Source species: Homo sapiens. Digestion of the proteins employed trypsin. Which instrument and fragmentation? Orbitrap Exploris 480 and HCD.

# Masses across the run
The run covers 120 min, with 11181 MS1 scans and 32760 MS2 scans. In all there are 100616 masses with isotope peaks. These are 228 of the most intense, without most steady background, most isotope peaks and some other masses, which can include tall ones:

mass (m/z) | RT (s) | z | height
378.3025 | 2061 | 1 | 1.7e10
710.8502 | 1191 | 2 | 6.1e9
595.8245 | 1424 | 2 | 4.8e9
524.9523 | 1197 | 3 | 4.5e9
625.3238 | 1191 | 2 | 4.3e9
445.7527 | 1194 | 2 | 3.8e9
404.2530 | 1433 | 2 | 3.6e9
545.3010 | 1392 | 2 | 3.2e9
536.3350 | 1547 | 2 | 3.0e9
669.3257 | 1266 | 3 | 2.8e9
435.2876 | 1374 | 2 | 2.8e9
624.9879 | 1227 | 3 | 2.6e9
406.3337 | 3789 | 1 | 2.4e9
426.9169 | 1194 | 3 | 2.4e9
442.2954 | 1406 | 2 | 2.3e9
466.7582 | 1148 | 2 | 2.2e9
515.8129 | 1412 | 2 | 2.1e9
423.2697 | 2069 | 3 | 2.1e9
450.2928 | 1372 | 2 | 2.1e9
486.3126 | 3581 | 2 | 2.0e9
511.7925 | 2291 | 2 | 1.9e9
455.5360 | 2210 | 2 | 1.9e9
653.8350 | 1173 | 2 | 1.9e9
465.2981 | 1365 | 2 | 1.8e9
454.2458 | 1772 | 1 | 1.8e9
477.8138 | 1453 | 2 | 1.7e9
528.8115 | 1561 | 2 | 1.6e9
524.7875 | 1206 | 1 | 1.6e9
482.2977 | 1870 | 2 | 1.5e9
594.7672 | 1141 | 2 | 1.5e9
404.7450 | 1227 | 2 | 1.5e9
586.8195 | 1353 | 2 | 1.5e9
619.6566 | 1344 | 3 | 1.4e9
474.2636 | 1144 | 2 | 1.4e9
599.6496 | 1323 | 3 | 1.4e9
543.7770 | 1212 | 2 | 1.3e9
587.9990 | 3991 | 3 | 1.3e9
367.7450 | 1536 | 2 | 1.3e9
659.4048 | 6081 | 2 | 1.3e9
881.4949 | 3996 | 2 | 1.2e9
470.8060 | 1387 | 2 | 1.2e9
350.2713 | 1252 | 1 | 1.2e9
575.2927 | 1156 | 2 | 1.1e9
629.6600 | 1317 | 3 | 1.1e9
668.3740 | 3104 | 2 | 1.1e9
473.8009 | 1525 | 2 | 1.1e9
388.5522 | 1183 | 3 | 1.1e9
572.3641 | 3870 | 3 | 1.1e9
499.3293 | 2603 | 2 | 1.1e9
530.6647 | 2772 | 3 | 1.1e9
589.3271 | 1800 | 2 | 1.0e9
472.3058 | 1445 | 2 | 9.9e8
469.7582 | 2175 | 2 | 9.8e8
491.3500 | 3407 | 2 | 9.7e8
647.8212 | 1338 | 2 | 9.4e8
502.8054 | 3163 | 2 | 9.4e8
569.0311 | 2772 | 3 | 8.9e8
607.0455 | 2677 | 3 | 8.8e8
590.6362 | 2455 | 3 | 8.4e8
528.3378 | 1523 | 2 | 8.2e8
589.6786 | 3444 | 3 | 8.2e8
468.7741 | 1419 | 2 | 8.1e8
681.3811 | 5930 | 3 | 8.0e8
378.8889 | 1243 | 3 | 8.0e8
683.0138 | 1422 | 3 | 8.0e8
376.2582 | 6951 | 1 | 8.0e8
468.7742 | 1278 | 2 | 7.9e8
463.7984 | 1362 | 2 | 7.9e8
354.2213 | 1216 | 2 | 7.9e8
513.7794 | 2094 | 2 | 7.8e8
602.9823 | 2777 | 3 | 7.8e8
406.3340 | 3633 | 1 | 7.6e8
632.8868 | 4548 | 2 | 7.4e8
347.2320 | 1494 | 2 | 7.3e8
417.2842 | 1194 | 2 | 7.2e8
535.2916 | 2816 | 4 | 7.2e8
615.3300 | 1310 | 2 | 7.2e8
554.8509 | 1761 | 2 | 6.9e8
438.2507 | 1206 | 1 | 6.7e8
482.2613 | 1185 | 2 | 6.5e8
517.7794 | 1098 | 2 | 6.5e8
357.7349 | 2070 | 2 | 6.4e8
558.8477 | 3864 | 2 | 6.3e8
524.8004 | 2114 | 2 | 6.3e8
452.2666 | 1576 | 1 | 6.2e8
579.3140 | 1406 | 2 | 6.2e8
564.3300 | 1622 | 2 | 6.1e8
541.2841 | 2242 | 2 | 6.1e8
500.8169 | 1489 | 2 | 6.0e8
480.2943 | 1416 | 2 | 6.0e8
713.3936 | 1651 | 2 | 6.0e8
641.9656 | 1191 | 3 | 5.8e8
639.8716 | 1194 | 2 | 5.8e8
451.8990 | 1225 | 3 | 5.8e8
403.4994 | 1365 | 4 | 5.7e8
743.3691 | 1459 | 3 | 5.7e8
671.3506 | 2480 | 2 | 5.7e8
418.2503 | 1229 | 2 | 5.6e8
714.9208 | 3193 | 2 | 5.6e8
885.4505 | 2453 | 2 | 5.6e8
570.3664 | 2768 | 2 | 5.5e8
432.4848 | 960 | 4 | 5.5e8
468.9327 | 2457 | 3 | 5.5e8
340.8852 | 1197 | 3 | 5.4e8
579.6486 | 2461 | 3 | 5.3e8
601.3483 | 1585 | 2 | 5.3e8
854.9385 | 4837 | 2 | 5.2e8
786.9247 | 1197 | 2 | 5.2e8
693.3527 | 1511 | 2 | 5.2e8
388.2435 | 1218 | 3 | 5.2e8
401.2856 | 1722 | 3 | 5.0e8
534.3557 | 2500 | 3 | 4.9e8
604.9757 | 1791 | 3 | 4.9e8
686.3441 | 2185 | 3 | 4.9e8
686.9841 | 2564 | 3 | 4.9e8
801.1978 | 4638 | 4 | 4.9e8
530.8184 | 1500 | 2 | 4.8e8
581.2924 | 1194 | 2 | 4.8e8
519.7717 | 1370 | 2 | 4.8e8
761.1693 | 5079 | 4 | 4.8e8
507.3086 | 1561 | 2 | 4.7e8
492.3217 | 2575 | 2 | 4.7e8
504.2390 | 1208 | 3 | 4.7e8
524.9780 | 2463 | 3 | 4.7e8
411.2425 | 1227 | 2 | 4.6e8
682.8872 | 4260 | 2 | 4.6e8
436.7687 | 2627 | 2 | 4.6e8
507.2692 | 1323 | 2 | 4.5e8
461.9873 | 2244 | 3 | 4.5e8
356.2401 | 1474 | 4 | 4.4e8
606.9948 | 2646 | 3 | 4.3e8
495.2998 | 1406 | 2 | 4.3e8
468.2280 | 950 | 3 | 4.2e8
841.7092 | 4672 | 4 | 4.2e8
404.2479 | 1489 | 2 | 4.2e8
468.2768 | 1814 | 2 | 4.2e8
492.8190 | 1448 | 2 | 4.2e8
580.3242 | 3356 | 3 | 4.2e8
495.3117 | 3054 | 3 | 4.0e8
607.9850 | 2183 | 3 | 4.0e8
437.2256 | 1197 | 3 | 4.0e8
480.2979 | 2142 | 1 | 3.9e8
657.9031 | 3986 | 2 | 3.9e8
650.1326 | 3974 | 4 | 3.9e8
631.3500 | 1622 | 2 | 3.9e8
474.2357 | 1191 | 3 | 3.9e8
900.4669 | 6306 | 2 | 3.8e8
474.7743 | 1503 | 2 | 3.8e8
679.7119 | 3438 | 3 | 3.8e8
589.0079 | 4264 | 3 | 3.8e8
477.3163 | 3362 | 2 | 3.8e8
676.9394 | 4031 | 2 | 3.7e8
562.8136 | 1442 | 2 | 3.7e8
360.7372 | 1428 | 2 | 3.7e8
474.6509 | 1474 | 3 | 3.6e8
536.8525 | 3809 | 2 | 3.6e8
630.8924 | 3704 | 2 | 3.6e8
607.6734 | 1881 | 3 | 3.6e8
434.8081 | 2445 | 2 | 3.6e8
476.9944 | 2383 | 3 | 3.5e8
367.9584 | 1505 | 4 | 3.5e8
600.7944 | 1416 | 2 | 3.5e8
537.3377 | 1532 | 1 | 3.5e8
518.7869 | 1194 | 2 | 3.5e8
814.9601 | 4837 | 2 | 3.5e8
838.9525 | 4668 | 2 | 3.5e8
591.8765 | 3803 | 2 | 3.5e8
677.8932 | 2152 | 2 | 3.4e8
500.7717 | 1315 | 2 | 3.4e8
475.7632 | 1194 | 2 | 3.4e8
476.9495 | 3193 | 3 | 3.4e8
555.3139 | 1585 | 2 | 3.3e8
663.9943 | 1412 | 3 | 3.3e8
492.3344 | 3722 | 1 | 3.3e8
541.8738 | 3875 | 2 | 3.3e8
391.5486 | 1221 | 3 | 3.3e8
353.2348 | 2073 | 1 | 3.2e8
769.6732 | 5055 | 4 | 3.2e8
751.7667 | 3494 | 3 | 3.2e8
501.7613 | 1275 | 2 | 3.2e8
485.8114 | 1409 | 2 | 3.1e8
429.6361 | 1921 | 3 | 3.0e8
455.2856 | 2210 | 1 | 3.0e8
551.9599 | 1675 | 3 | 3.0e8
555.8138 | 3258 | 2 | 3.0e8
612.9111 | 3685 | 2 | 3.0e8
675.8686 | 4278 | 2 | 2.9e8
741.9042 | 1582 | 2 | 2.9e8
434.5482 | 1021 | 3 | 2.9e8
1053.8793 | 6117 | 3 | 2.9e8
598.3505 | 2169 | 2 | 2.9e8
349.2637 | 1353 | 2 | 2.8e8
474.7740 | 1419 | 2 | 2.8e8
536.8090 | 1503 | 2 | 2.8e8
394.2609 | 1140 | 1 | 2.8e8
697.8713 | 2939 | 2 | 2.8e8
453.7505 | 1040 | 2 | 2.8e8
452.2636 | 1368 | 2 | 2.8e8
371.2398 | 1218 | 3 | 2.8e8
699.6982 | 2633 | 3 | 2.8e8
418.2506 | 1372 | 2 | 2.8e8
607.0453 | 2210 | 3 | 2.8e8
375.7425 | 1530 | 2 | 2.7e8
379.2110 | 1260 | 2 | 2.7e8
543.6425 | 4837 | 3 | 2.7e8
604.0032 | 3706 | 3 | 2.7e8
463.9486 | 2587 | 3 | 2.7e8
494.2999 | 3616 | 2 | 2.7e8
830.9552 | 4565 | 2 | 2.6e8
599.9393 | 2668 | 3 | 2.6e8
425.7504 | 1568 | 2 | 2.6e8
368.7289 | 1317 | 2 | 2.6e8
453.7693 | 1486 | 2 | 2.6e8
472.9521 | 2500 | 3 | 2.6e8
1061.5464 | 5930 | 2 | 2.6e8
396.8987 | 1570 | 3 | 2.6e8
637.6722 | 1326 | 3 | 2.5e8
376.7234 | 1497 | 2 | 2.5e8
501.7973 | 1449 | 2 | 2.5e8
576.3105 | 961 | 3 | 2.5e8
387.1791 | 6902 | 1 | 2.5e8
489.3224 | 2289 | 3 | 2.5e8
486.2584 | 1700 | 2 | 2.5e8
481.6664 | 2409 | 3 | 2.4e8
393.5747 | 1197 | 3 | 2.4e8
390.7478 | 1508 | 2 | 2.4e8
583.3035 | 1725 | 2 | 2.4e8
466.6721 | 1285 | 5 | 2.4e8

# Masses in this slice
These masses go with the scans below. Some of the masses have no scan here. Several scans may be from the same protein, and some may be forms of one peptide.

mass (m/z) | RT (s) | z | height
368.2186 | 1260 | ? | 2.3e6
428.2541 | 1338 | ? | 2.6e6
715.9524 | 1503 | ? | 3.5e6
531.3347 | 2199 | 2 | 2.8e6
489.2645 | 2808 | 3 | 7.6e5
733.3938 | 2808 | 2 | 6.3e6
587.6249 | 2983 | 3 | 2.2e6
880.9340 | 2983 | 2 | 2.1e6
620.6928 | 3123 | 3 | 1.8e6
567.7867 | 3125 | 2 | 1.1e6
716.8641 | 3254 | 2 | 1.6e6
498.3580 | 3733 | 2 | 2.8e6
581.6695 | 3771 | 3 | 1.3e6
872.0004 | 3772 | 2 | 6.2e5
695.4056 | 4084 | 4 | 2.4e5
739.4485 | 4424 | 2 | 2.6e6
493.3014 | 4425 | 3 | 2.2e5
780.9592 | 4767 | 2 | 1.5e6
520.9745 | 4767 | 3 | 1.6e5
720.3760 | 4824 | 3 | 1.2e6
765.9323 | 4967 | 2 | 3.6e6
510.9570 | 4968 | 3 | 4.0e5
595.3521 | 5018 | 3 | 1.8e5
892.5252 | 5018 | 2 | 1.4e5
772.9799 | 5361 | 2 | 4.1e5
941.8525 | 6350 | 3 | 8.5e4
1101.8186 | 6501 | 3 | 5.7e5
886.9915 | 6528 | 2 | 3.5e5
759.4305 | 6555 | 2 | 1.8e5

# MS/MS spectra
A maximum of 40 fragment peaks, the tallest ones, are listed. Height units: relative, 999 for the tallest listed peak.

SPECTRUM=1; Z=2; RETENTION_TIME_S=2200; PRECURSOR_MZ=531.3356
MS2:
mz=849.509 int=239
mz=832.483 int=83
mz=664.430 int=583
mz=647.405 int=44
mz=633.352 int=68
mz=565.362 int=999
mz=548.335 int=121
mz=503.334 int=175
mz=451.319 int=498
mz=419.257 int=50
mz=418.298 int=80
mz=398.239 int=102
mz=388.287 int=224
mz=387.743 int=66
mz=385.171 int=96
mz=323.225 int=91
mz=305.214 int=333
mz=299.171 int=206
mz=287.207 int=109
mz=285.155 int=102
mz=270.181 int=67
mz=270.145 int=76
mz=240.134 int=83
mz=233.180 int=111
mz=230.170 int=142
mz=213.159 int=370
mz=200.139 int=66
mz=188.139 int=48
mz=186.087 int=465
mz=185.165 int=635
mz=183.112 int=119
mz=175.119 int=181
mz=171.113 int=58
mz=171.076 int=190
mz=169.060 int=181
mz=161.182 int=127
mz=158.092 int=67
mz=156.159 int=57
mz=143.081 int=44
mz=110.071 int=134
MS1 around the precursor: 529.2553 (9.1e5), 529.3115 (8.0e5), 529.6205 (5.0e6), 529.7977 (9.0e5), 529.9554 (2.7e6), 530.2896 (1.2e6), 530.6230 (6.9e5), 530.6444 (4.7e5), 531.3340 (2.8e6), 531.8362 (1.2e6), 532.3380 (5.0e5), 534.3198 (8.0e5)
Marked peaks: 158.092 is int(GQ-CO), 171.113 is int(LG), 185.165 is a(2), 186.087 is int(GQ), 213.159 is b(2), 270.181 is b(3), 285.155 is int(GQV), 299.171 is int(LGQ), 305.214 is tag ion, 398.239 is b(4), 451.319 is y(1), 548.335 is y(2)-NH3, 565.362 is y(2), 647.405 is y(3)-NH3, 664.430 is y(3), 832.483 is y(5)-NH3, 849.509 is y(5)
Best hit: VLGQVNK[TMTpro]
Probability correct: 98%
Other candidates: n/a
From: Complement C5 (C5, P01031)

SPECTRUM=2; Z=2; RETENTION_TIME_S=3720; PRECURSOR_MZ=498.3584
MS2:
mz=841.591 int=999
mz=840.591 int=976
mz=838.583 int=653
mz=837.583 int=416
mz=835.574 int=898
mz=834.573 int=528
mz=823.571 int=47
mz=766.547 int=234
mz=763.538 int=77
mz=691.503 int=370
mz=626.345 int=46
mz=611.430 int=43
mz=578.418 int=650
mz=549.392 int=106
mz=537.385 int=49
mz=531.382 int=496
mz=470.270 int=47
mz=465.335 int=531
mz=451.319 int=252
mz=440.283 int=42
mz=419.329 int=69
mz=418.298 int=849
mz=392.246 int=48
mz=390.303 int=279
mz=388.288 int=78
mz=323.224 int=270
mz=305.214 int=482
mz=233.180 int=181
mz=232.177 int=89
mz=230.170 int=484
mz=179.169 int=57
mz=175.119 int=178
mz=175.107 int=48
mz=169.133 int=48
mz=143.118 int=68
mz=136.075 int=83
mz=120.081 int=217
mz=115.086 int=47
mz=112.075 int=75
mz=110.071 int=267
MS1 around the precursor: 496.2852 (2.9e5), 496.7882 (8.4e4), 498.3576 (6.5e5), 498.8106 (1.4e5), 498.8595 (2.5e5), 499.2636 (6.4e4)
Marked peaks: no ion series assigned
Best hit: no reliable match

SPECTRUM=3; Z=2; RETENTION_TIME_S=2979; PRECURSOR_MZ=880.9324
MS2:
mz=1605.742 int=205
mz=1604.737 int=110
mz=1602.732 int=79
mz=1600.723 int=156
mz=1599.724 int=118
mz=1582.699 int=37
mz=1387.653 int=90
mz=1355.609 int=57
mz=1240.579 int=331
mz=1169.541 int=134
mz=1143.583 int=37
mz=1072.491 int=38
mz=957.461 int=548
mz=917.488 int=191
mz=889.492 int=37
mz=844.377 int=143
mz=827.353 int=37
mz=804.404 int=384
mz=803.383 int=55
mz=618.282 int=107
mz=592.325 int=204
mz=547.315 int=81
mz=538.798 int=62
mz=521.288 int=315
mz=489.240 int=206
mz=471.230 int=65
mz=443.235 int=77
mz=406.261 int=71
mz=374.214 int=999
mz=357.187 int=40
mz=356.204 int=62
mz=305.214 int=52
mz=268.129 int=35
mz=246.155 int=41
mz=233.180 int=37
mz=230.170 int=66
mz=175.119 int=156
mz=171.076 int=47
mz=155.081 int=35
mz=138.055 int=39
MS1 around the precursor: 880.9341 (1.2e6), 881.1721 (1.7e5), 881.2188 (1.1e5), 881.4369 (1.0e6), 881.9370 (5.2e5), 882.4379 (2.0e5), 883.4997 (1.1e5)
Marked peaks: 175.119 is y(1), 246.155 is y(2), 305.214 is tag ion, 356.204 is y(3)-H2O, 357.187 is y(3)-NH3, 374.214 is y(3), 406.261 is b(1), 471.230 is y(4)-H2O, 489.240 is y(4), 521.288 is b(2), 592.325 is b(3), 618.282 is y(5), 804.404 is b(5), 827.353 is y(7)-NH3, 844.377 is y(7), 889.492 is a(6), 917.488 is b(6), 957.461 is y(8), 1072.491 is y(9), 1143.583 is b(8), 1169.541 is y(10), 1240.579 is y(11), 1355.609 is y(12), 1387.653 is b(10)
Best hit: [TMTpro]-TDAPDLPEEN[Deamidated]QAR
Probability correct: 99%
Other candidates: n/a
From: Complement C5 (C5, P01031)

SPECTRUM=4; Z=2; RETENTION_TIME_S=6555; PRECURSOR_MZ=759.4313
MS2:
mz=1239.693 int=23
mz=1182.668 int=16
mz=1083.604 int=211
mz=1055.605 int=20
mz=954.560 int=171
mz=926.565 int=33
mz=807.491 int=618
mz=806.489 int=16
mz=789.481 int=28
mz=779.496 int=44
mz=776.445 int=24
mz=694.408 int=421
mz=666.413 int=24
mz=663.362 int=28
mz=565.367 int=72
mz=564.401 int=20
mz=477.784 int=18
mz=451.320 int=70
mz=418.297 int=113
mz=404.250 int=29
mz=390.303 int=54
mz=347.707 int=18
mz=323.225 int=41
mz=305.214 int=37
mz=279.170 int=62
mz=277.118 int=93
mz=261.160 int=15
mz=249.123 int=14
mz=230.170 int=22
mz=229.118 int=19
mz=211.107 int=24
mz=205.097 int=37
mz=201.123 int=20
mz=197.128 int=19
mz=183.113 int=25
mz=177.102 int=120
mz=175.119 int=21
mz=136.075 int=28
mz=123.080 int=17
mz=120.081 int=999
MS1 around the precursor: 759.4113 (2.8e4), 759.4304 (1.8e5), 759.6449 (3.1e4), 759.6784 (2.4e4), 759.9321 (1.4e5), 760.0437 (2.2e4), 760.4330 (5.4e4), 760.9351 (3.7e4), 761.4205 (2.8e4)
Marked peaks: 120.081 is imm. F, 177.102 is int(GF-CO), 201.123 is int(EV-CO), 205.097 is int(GF), 211.107 is int(EV-H2O), 229.118 is int(EV), 249.123 is int(FE-CO), 261.160 is y(2)-H2O, 277.118 is int(FE), 279.170 is y(2), 305.214 is tag ion, 390.303 is a(1), 418.297 is b(1), 565.367 is b(2), 666.413 is a(3), 694.408 is b(3), 779.496 is a(4), 789.481 is b(4)-H2O, 807.491 is b(4), 926.565 is a(5), 954.560 is b(5), 1055.605 is a(6), 1083.604 is b(6), 1182.668 is b(7), 1239.693 is b(8)
Best hit: [TMTpro]-IFELFEVGFL
Probability correct: 99%
Other candidates: n/a
From: Complement C5 (C5, P01031)

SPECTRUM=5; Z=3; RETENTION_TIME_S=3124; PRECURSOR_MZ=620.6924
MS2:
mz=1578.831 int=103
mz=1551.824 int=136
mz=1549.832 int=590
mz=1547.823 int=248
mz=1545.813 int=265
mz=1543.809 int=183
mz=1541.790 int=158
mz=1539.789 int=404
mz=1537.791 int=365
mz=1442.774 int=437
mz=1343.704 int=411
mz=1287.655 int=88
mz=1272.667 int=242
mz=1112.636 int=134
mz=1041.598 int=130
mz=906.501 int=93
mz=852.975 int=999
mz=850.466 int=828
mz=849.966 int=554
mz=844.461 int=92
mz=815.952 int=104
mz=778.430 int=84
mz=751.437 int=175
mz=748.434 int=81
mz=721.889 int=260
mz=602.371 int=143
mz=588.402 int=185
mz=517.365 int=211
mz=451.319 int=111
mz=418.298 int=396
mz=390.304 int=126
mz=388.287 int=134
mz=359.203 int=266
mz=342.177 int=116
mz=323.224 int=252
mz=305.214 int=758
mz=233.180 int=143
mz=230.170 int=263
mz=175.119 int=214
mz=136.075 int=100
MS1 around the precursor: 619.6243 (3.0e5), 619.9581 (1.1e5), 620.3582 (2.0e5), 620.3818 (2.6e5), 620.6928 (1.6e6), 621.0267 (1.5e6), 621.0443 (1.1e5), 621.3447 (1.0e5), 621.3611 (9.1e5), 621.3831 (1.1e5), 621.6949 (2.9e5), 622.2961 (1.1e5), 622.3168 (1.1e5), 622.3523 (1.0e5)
Marked peaks: 136.075 is imm. Y, 175.119 is y(1), 305.214 is tag ion, 342.177 is y(3)-NH3, 359.203 is y(3), 390.304 is a(1), 418.298 is b(1), 517.365 is b(2), 588.402 is b(3), 721.889 is y(10)++, 748.434 is b(4), 751.437 is b(8)++, 906.501 is b(6), 1041.598 is y(6), 1112.636 is y(7), 1272.667 is y(8), 1343.704 is y(9), 1442.774 is y(10)
Best hit: [TMTpro]-IVAC[Carbamidomethyl]ASYK[TMTpro]PSR
Probability correct: 99%
Other candidates: n/a
From: Complement C5 (C5, P01031)

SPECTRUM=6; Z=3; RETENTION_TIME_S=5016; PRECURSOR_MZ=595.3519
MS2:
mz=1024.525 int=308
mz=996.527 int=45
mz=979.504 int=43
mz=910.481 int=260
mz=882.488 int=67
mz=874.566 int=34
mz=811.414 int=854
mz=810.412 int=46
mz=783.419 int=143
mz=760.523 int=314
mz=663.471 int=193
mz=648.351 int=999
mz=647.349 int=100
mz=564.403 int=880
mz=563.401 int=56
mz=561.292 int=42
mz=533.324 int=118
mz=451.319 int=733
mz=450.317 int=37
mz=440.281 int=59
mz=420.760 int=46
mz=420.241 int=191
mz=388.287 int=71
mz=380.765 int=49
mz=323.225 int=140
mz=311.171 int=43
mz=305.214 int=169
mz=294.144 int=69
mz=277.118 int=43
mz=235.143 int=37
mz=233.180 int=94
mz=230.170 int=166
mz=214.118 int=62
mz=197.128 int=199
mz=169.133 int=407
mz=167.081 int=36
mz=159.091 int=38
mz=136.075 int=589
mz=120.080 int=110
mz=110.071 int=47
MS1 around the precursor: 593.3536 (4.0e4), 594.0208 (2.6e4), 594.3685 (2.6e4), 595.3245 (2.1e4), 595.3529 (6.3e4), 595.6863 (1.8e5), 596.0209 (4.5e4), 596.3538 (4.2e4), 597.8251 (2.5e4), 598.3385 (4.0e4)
Marked peaks: 136.075 is imm. Y, 169.133 is int(PV-CO), 197.128 is int(PV), 214.118 is int(VN), 305.214 is tag ion, 311.171 is int(VNP), 380.765 is y(4)++, 420.241 is b(1), 451.319 is y(1), 533.324 is b(2), 564.403 is y(2), 648.351 is b(3), 663.471 is y(3), 760.523 is y(4), 783.419 is a(4), 811.414 is b(4), 874.566 is y(5), 882.488 is a(5), 910.481 is b(5), 996.527 is a(6), 1024.525 is b(6)
Best hit: [TMTpro]-DIN[Deamidated]YVNPVIK[TMTpro]
Probability correct: 99%
Other candidates: n/a
From: Complement C5 (C5, P01031)

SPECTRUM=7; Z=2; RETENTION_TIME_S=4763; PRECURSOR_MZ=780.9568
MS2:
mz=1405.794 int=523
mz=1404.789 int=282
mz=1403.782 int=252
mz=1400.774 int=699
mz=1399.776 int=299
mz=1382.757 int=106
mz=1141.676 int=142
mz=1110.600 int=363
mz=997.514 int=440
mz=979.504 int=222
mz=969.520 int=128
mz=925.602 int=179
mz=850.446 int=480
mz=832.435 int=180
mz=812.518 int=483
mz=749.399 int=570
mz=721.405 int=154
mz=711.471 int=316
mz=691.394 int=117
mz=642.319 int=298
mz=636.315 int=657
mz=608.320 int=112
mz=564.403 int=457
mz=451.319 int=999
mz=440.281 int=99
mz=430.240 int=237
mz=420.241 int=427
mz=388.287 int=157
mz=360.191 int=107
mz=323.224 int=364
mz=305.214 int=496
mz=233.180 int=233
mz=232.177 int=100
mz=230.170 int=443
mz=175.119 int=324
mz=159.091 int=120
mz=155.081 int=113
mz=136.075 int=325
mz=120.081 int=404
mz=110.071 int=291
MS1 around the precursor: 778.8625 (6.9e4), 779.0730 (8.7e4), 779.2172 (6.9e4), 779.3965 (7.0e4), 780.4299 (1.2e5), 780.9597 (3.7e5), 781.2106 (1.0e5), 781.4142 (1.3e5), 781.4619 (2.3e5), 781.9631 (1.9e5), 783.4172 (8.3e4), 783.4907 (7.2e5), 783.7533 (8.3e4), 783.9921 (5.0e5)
Marked peaks: 120.081 is imm. F, 305.214 is tag ion, 420.241 is b(1), 451.319 is y(1), 564.403 is y(2), 608.320 is a(3), 636.315 is b(3), 711.471 is y(3), 721.405 is a(4), 749.399 is b(4), 812.518 is y(4), 832.435 is b(5)-H2O, 850.446 is b(5), 925.602 is y(5), 969.520 is a(6), 979.504 is b(6)-H2O, 997.514 is b(6), 1110.600 is b(7), 1141.676 is y(7)
Best hit: [TMTpro]-DSEITFIK[TMTpro]
Probability correct: 99%
Other candidates: n/a
From: Complement C5 (C5, P01031)

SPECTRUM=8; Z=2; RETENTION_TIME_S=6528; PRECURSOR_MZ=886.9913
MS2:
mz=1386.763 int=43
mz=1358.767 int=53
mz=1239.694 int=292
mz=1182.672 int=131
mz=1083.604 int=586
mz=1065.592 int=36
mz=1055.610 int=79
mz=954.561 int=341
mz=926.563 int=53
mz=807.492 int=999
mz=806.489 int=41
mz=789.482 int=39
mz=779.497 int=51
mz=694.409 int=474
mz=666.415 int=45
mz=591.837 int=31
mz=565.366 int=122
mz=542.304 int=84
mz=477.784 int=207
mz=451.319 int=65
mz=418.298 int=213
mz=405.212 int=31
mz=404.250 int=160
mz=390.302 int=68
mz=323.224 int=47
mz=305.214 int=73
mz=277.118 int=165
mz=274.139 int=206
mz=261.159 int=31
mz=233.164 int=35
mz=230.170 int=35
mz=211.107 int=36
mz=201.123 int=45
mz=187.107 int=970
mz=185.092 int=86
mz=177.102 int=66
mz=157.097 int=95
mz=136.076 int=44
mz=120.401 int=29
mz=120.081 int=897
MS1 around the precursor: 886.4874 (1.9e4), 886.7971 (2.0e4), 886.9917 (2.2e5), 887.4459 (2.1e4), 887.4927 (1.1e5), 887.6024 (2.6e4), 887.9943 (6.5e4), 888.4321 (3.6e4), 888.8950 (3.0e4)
Relative to scan 4, this peptide measures about 255.12 Da heavier. Recurring here: that scan's b(1), b(2), b(3), b(4), b(5), b(6), b(7) and b(8).
Marked peaks: 120.081 is imm. F, 157.097 is int(VG), 185.092 is int(SP), 187.107 is y(2), 201.123 is int(LS), 233.164 is int(LF-CO), 261.159 is int(LF), 274.139 is y(3), 277.118 is int(FE), 305.214 is tag ion, 390.302 is a(1), 405.212 is int(GFLS), 418.298 is b(1), 565.366 is b(2), 666.415 is a(3), 694.409 is b(3), 779.497 is a(4), 789.482 is b(4)-H2O, 807.492 is b(4), 926.563 is a(5), 954.561 is b(5), 1055.610 is a(6), 1065.592 is b(6)-H2O, 1083.604 is b(6), 1182.672 is b(7), 1239.694 is b(8), 1358.767 is a(9), 1386.763 is b(9)
Best hit: [TMTpro]-IFELFEVGFLSPA
Probability correct: 99%
Other candidates: n/a
From: Complement C5 (C5, P01031)

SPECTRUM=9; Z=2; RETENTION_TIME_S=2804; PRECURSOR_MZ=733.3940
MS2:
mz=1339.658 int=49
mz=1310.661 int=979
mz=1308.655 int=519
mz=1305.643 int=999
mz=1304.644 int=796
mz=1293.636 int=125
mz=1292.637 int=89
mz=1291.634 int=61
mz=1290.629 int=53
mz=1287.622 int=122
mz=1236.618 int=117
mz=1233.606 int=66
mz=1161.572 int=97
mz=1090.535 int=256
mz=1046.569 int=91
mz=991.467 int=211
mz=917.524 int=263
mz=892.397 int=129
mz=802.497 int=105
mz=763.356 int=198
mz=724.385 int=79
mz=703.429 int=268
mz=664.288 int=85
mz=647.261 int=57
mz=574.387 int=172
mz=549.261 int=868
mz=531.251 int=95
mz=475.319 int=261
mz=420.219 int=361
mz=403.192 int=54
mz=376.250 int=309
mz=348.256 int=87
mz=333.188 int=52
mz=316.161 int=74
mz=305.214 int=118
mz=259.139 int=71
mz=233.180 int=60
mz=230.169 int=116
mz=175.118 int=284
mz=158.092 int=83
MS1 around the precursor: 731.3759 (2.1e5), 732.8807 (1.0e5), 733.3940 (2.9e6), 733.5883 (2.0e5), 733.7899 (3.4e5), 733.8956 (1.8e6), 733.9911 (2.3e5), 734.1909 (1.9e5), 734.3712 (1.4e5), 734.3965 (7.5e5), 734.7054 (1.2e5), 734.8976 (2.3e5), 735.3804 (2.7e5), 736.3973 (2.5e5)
Marked peaks: 158.092 is y(1)-NH3, 175.118 is y(1), 259.139 is y(2)-NH3, 305.214 is tag ion, 316.161 is y(3)-NH3, 333.188 is y(3), 348.256 is a(1), 376.250 is b(1), 403.192 is y(4)-NH3, 420.219 is y(4), 475.319 is b(2), 531.251 is y(5)-H2O, 549.261 is y(5), 574.387 is b(3), 647.261 is y(6)-NH3, 664.288 is y(6), 703.429 is b(4), 724.385 is prec-H2O++, 763.356 is y(7), 802.497 is b(5), 892.397 is y(8), 917.524 is b(6), 991.467 is y(9), 1046.569 is b(7), 1090.535 is y(10)
Best hit: [TMTpro]-AVVEVDESGTR
Probability correct: 99%
Other candidates: n/a
From: Plasma serine protease inhibitor (SERPINA5, P05154)

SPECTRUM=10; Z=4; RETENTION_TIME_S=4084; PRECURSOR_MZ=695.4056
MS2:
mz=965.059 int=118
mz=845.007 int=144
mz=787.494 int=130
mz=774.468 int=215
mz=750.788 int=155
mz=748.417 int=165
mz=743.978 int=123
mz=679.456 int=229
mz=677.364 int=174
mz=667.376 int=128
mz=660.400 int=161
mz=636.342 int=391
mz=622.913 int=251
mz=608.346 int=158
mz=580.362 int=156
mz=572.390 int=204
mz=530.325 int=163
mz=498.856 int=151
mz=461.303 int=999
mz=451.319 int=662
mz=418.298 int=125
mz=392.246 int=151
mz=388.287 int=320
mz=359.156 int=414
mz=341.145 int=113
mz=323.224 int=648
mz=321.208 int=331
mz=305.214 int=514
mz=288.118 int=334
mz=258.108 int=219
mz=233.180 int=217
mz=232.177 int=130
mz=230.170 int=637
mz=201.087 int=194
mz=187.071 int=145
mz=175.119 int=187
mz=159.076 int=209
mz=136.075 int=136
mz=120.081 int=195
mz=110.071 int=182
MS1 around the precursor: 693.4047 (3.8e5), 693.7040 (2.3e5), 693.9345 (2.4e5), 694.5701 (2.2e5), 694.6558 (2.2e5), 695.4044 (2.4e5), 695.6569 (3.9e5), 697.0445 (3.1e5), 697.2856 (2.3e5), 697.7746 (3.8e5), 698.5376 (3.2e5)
Marked peaks: 120.081 is imm. F, 159.076 is b(2), 258.108 is int(GEA), 288.118 is b(3), 305.214 is tag ion, 341.145 is b(4)-H2O, 359.156 is b(4), 451.319 is y(1), 498.856 is y(3)++, 572.390 is y(4)++, 622.913 is y(5)++, 679.456 is y(6)++, 743.978 is y(7)++, 748.417 is int(AEK[TMTpro]D), 750.788 is y(11)+++, 774.468 is y(12)+++, 787.494 is y(8)++, 845.007 is y(9)++
Best hit: TGEAVAEK[TMTpro]DSEITFIK[TMTpro]K[TMTpro]
Probability correct: 99%
Other candidates: n/a
From: Complement C5 (C5, P01031)

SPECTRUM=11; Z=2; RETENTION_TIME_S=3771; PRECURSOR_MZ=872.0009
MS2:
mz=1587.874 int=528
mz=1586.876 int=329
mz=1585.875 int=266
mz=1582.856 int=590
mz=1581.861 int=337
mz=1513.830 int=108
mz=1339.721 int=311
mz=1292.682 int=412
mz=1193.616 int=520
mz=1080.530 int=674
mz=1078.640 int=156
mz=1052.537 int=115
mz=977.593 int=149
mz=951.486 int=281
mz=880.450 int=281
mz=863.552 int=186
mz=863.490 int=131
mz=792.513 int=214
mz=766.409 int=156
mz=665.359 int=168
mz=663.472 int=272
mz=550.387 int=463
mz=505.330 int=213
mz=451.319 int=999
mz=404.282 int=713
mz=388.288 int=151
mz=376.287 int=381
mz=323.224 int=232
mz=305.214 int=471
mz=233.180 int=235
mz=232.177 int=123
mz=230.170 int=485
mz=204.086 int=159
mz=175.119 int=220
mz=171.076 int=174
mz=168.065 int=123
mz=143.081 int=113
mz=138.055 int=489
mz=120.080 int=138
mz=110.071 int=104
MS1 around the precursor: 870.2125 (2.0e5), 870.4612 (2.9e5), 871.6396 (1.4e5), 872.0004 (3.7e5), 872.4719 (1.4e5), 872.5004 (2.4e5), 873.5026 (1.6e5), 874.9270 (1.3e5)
Marked peaks: 305.214 is tag ion, 376.287 is a(1), 404.282 is b(1), 451.319 is y(1), 505.330 is b(2), 550.387 is y(2), 663.472 is y(3), 665.359 is b(3), 766.409 is b(4), 792.513 is y(4), 863.490 is prec-NH3++, 863.552 is y(5), 880.450 is b(5), 951.486 is b(6), 977.593 is y(6), 1052.537 is a(7), 1078.640 is y(7), 1080.530 is b(7), 1193.616 is b(8), 1292.682 is b(9), 1339.721 is y(9)
Best hit: [TMTpro]-VTC[Carbamidomethyl]TNAELVK[TMTpro]
Probability correct: 99%
Other candidates: n/a
From: Complement C5 (C5, P01031)

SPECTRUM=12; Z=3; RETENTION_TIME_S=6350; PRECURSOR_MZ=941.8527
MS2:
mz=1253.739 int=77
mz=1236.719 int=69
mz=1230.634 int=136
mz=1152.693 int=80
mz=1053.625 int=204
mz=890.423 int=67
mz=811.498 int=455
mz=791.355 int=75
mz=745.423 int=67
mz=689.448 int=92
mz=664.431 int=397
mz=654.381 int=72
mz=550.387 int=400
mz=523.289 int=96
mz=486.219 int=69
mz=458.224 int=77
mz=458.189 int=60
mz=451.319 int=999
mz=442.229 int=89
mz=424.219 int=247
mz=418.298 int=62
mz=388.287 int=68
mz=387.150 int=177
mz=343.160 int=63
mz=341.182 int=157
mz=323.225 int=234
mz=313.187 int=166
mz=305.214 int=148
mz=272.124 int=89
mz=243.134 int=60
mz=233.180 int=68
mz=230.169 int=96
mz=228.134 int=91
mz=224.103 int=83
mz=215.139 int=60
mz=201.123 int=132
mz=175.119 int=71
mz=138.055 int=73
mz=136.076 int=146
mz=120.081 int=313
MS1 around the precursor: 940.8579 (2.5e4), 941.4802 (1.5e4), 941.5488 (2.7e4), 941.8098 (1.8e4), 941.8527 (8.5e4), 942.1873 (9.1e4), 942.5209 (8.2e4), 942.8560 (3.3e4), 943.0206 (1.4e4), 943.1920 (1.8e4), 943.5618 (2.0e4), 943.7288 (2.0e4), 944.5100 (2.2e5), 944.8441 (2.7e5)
Marked peaks: 120.081 is imm. F, 201.123 is int(VT), 215.139 is int(LE-CO), 228.134 is int(LN), 243.134 is int(LE), 272.124 is int(DGV), 305.214 is tag ion, 341.182 is int(PSGV), 343.160 is int(DGVA), 387.150 is b(4), 442.229 is int(PSGVT), 451.319 is y(1), 458.224 is a(5), 486.219 is b(5), 550.387 is y(2), 664.431 is y(3), 791.355 is b(8), 811.498 is y(4), 890.423 is b(9), 1053.625 is y(6), 1152.693 is y(7), 1230.634 is b(12), 1236.719 is y(8)-NH3, 1253.739 is y(8)
Best hit: VDDGVASFVLNLPSGVTVLEFNVK[TMTpro]
Probability correct: 99%
Other candidates: n/a
From: Complement C5 (C5, P01031)

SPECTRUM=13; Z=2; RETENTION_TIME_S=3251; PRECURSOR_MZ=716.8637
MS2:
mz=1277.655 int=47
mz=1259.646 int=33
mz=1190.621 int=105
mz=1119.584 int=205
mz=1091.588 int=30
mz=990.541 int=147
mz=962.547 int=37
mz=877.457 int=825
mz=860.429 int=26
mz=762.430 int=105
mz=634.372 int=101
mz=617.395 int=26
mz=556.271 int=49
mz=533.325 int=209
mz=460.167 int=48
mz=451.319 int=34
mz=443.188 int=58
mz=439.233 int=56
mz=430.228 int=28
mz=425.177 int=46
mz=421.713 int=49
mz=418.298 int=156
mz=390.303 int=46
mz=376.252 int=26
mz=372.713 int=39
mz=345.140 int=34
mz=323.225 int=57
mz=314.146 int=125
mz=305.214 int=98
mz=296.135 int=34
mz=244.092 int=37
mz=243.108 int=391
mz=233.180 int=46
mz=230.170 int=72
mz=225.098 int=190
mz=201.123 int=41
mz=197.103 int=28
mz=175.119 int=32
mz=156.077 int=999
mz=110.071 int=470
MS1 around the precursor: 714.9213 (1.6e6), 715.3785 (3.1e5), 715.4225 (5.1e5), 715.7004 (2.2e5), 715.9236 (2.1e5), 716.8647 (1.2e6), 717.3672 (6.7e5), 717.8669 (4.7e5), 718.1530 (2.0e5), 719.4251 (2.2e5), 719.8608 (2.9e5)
Marked peaks: 110.071 is imm. H, 156.077 is y(1), 225.098 is y(2)-H2O, 243.108 is y(2), 244.092 is int(QD), 296.135 is y(3)-H2O, 305.214 is tag ion, 314.146 is y(3), 345.140 is int(DTQ), 390.303 is a(1), 418.298 is b(1), 425.177 is y(4)-H2O, 443.188 is y(4), 460.167 is int(DTQD), 533.325 is b(2), 556.271 is y(5), 634.372 is b(3), 762.430 is b(4), 860.429 is b(5)-NH3, 877.457 is b(5), 962.547 is a(6), 990.541 is b(6), 1091.588 is a(7), 1119.584 is b(7), 1190.621 is b(8), 1259.646 is b(9)-H2O, 1277.655 is b(9)
Best hit: [TMTpro]-IDTQDIEASH
Probability correct: 99%
Other candidates: n/a
From: Complement C5 (C5, P01031)

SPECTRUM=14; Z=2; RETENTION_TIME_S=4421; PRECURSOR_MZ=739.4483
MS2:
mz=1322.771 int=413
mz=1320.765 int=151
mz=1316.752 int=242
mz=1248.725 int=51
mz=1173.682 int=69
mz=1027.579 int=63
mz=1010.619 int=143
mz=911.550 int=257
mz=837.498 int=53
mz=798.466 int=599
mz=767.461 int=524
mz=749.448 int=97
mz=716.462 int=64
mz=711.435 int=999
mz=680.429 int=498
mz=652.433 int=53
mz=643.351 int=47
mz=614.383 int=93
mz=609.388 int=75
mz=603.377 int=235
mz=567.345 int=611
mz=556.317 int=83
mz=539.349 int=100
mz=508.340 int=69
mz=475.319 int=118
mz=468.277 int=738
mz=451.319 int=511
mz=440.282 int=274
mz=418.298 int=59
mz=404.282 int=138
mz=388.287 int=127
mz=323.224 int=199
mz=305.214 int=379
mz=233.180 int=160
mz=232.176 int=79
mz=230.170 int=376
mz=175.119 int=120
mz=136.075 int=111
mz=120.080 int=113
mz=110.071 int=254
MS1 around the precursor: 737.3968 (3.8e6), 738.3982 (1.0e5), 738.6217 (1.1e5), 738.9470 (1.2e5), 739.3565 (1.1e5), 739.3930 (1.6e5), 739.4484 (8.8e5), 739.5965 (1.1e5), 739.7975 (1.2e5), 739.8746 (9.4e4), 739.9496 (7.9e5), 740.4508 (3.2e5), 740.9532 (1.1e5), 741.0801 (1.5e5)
Marked peaks: 136.075 is imm. Y, 305.214 is tag ion, 440.282 is a(1), 451.319 is y(1), 468.277 is b(1), 539.349 is a(2), 567.345 is b(2), 614.383 is y(2), 652.433 is a(3), 680.429 is b(3), 711.435 is y(3), 749.448 is b(4)-H2O, 767.461 is b(4), 798.466 is y(4), 911.550 is y(5), 1010.619 is y(6), 1027.579 is b(6)
Best hit: [TMTpro]-YVLSPYK[TMTpro]
Probability correct: 99%
Other candidates: n/a
From: Complement C5 (C5, P01031)

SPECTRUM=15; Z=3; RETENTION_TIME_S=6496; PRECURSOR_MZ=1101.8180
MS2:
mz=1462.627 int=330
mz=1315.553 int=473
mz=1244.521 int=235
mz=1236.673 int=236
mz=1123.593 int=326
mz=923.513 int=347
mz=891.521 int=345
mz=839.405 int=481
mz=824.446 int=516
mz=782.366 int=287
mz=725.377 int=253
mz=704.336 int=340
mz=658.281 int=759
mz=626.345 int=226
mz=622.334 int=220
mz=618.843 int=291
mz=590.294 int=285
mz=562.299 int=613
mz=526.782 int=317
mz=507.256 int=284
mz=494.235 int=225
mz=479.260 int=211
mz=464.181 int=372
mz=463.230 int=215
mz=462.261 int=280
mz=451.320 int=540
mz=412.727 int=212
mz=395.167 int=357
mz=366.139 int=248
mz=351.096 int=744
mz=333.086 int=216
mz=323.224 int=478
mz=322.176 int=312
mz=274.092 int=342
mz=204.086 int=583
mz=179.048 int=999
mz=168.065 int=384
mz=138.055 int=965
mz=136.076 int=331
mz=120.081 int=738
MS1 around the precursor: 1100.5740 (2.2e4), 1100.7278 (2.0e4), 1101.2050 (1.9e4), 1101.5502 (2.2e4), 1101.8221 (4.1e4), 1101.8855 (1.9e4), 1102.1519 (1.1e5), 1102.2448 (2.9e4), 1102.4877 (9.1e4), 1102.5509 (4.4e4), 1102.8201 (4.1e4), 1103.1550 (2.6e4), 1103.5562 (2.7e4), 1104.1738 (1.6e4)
Marked peaks: 120.081 is imm. F, 179.048 is y(1), 333.086 is y(3)-H2O, 351.096 is y(3), 464.181 is y(4), 622.334 is b(3), 782.366 is b(4), 1244.521 is b(8), 1315.553 is b(9), 1462.627 is b(10)
Best hit: [TMTpro]-DTTC[Carbamidomethyl]SSC[Carbamidomethyl]QAFLANLDEFAEDIFLN[Deamidated]GC[Carbamidomethyl]
Probability correct: 45%
Other candidates: [TMTpro]-DTTC[Carbamidomethyl]SSC[Carbamidomethyl]QAFLAN[Deamidated]LDEFAEDIFLNGC[Carbamidomethyl] [25%]; [TMTpro]-DTTC[Carbamidomethyl]SSC[Carbamidomethyl]QAFLANLEDFAEDIFLN[Deamidated]GC[Carbamidomethyl] [5%]
From: Complement C5 (C5, P01031), if the peptide is right

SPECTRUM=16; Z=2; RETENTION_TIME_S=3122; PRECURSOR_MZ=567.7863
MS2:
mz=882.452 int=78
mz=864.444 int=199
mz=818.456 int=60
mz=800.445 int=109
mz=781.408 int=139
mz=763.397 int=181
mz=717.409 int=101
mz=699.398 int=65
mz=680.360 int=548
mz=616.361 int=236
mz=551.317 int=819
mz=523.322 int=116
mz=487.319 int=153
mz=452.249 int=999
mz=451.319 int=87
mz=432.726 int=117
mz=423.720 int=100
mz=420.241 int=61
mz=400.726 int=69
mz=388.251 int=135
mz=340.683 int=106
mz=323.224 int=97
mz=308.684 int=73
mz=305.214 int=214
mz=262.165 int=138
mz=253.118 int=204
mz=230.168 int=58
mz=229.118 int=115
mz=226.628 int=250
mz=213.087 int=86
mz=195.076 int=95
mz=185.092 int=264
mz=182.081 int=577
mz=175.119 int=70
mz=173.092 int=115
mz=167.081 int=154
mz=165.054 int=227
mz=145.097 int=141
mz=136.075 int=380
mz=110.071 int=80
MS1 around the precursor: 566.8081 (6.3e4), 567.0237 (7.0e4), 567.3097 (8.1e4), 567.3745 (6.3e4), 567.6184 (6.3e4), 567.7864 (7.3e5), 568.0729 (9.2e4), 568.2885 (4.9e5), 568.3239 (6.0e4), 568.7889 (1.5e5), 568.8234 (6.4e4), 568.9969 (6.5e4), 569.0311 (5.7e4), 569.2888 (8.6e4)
Marked peaks: 136.075 is imm. Y, 145.097 is int(TA-CO), 173.092 is int(TA), 182.081 is y(1), 229.118 is int(VE), 253.118 is y(2), 305.214 is tag ion, 452.249 is b(1), 487.319 is b(2)-CH4SO, 523.322 is a(2), 551.317 is b(2), 616.361 is b(3)-CH4SO, 680.360 is b(3), 717.409 is b(4)-CH4SO, 763.397 is b(4)-H2O, 781.408 is b(4), 818.456 is b(5)-CH4SO, 864.444 is b(5)-H2O, 882.452 is b(5)
Best hit: [TMTpro]-M[Oxidation]VETTAY
Probability correct: 99%
Other candidates: n/a
From: Complement C5 (C5, P01031) (or a close relative)

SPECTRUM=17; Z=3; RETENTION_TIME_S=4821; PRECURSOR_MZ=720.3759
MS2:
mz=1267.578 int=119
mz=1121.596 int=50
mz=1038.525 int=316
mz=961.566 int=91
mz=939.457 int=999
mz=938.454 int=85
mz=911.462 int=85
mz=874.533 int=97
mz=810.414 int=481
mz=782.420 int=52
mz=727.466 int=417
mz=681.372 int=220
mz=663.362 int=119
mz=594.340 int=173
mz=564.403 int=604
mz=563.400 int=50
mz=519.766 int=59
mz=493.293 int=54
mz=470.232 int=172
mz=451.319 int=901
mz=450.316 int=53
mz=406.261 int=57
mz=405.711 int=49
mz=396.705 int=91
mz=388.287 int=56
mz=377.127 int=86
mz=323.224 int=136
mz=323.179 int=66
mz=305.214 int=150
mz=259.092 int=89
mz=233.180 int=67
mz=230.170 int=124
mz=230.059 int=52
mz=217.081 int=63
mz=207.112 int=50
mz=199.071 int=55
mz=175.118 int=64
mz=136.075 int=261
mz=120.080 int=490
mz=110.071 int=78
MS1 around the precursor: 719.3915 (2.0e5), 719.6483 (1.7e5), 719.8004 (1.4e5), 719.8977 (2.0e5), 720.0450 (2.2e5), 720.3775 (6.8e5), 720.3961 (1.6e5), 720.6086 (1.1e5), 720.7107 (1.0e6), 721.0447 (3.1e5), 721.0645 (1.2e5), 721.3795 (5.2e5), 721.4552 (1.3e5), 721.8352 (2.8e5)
Marked peaks: 120.080 is imm. F, 136.075 is imm. Y, 199.071 is int(SE-H2O), 217.081 is int(SE), 259.092 is int(EE), 305.214 is tag ion, 406.261 is b(1), 451.319 is y(1), 493.293 is b(2), 564.403 is y(2), 594.340 is b(3), 663.362 is b(4)-H2O, 681.372 is b(4), 727.466 is y(3), 782.420 is a(5), 810.414 is b(5), 874.533 is y(4), 911.462 is a(6), 939.457 is b(6), 961.566 is y(5), 1038.525 is b(7), 1121.596 is y(6), 1267.578 is b(9)-H2O
Best hit: [TMTpro]-TSTSEEVC[Carbamidomethyl]SFYLK[TMTpro]
Probability correct: 99%
Other candidates: n/a
From: Complement C5 (C5, P01031)

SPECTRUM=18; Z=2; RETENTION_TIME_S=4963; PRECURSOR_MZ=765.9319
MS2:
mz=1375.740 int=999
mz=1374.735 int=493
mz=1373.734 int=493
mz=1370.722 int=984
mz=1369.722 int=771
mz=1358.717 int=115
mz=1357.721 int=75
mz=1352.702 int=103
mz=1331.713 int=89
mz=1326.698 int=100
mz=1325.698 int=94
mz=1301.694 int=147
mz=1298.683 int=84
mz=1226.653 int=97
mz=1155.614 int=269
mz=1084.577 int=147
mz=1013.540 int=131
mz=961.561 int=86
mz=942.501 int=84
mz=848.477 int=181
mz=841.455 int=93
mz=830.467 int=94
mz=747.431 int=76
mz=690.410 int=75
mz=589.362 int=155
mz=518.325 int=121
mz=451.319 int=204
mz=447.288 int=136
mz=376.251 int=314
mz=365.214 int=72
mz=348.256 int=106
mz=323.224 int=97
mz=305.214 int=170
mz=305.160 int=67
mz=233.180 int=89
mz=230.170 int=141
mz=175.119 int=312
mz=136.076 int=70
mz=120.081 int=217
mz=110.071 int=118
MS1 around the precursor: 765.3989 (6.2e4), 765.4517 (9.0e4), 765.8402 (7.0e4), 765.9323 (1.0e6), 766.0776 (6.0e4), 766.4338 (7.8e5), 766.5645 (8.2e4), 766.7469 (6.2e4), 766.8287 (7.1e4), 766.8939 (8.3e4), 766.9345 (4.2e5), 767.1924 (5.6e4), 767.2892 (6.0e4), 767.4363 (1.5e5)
Marked peaks: 120.081 is imm. F, 175.119 is y(1), 305.160 is y(2)-NH3, 305.214 is tag ion, 348.256 is a(1), 376.251 is b(1), 447.288 is b(2), 518.325 is b(3), 589.362 is b(4), 690.410 is b(5), 747.431 is b(6), 830.467 is b(7)-H2O, 841.455 is y(7), 848.477 is b(7), 942.501 is y(8), 961.561 is b(8), 1013.540 is y(9), 1084.577 is y(10), 1155.614 is y(11)
Best hit: [TMTpro]-AAAATGTIFTFR
Probability correct: 99%
Other candidates: n/a
From: Plasma serine protease inhibitor (SERPINA5, P05154)

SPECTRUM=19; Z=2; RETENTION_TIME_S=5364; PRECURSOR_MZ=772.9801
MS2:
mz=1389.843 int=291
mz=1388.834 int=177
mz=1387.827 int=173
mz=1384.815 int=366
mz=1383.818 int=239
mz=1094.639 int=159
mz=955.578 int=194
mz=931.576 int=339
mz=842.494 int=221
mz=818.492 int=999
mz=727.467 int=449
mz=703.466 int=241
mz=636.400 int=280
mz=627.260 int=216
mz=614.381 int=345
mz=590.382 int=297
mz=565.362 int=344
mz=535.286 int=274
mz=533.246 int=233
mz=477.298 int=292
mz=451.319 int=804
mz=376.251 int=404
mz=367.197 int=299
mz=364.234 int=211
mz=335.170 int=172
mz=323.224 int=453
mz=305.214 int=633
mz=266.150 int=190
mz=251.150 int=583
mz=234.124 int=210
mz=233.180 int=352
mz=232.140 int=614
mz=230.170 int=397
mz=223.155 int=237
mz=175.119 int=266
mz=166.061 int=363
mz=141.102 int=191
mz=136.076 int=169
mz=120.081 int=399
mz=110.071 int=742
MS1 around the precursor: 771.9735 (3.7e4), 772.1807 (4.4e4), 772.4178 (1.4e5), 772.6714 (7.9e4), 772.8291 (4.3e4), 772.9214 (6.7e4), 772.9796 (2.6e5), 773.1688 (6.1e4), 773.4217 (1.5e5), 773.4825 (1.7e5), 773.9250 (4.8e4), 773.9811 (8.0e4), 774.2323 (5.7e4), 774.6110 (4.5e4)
Marked peaks: 136.076 is imm. Y, 305.214 is tag ion, 376.251 is b(1), 451.319 is y(1), 477.298 is b(2), 590.382 is b(3), 614.381 is y(2), 703.466 is b(4), 727.467 is y(3), 818.492 is b(5), 842.494 is y(4), 931.576 is b(6), 955.578 is y(5), 1094.639 is b(7)
Best hit: [TMTpro]-ATLLDIYK[TMTpro]
Probability correct: 99%
Other candidates: n/a
From: Complement C5 (C5, P01031)

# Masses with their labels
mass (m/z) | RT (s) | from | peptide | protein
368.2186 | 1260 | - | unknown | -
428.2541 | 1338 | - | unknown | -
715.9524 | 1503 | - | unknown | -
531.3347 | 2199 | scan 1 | VLGQVNK[TMTpro] | C5
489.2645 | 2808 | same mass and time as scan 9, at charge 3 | [TMTpro]-AVVEVDESGTR | SERPINA5
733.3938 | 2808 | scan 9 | [TMTpro]-AVVEVDESGTR | SERPINA5
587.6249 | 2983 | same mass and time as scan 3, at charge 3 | [TMTpro]-TDAPDLPEEN[Deamidated]QAR | C5
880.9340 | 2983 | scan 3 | [TMTpro]-TDAPDLPEEN[Deamidated]QAR | C5
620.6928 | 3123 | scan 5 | [TMTpro]-IVAC[Carbamidomethyl]ASYK[TMTpro]PSR | C5
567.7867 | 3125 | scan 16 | [TMTpro]-M[Oxidation]VETTAY | C5 (or a close relative)
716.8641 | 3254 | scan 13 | [TMTpro]-IDTQDIEASH | C5
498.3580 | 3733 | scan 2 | unknown | -
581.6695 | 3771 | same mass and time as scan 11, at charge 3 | [TMTpro]-VTC[Carbamidomethyl]TNAELVK[TMTpro] | C5
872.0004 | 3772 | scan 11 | [TMTpro]-VTC[Carbamidomethyl]TNAELVK[TMTpro] | C5
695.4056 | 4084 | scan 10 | TGEAVAEK[TMTpro]DSEITFIK[TMTpro]K[TMTpro] | C5
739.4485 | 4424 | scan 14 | [TMTpro]-YVLSPYK[TMTpro] | C5
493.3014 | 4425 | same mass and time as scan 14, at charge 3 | [TMTpro]-YVLSPYK[TMTpro] | C5
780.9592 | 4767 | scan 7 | [TMTpro]-DSEITFIK[TMTpro] | C5
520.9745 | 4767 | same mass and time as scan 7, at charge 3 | [TMTpro]-DSEITFIK[TMTpro] | C5
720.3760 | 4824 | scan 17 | [TMTpro]-TSTSEEVC[Carbamidomethyl]SFYLK[TMTpro] | C5
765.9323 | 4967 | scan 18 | [TMTpro]-AAAATGTIFTFR | SERPINA5
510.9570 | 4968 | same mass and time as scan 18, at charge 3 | [TMTpro]-AAAATGTIFTFR | SERPINA5
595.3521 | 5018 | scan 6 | [TMTpro]-DIN[Deamidated]YVNPVIK[TMTpro] | C5
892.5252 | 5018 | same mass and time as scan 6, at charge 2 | [TMTpro]-DIN[Deamidated]YVNPVIK[TMTpro] | C5
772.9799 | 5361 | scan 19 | [TMTpro]-ATLLDIYK[TMTpro] | C5
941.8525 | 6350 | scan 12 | VDDGVASFVLNLPSGVTVLEFNVK[TMTpro] | C5
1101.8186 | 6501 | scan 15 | [TMTpro]-DTTC[Carbamidomethyl]SSC[Carbamidomethyl]QAFLANLDEFAEDIFLN[Deamidated]GC[Carbamidomethyl] (only a guess) | C5, if the peptide is right
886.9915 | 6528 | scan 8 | [TMTpro]-IFELFEVGFLSPA | C5
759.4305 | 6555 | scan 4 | [TMTpro]-IFELFEVGFL | C5

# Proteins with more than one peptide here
- Scans 1, 3, 4, 5, 6, 7, 8, 10, 11, 12, 13, 14, 16, 17 and 19: 15 peptides of Complement C5 (C5, P01031). These scans cover residues 347-353, 413-449, 1085-1091, 1247-1253, 1263-1272, 1368-1390, 1402-1412, 1479-1491 and 1579-1613 of its 1676 residues. 1 of the peptides could also come from a close relative. Scan 15 may belong here too.
- Scans 9 and 18: 2 peptides of Plasma serine protease inhibitor (SERPINA5, P05154). These scans cover residues 351-373 of its 406 residues.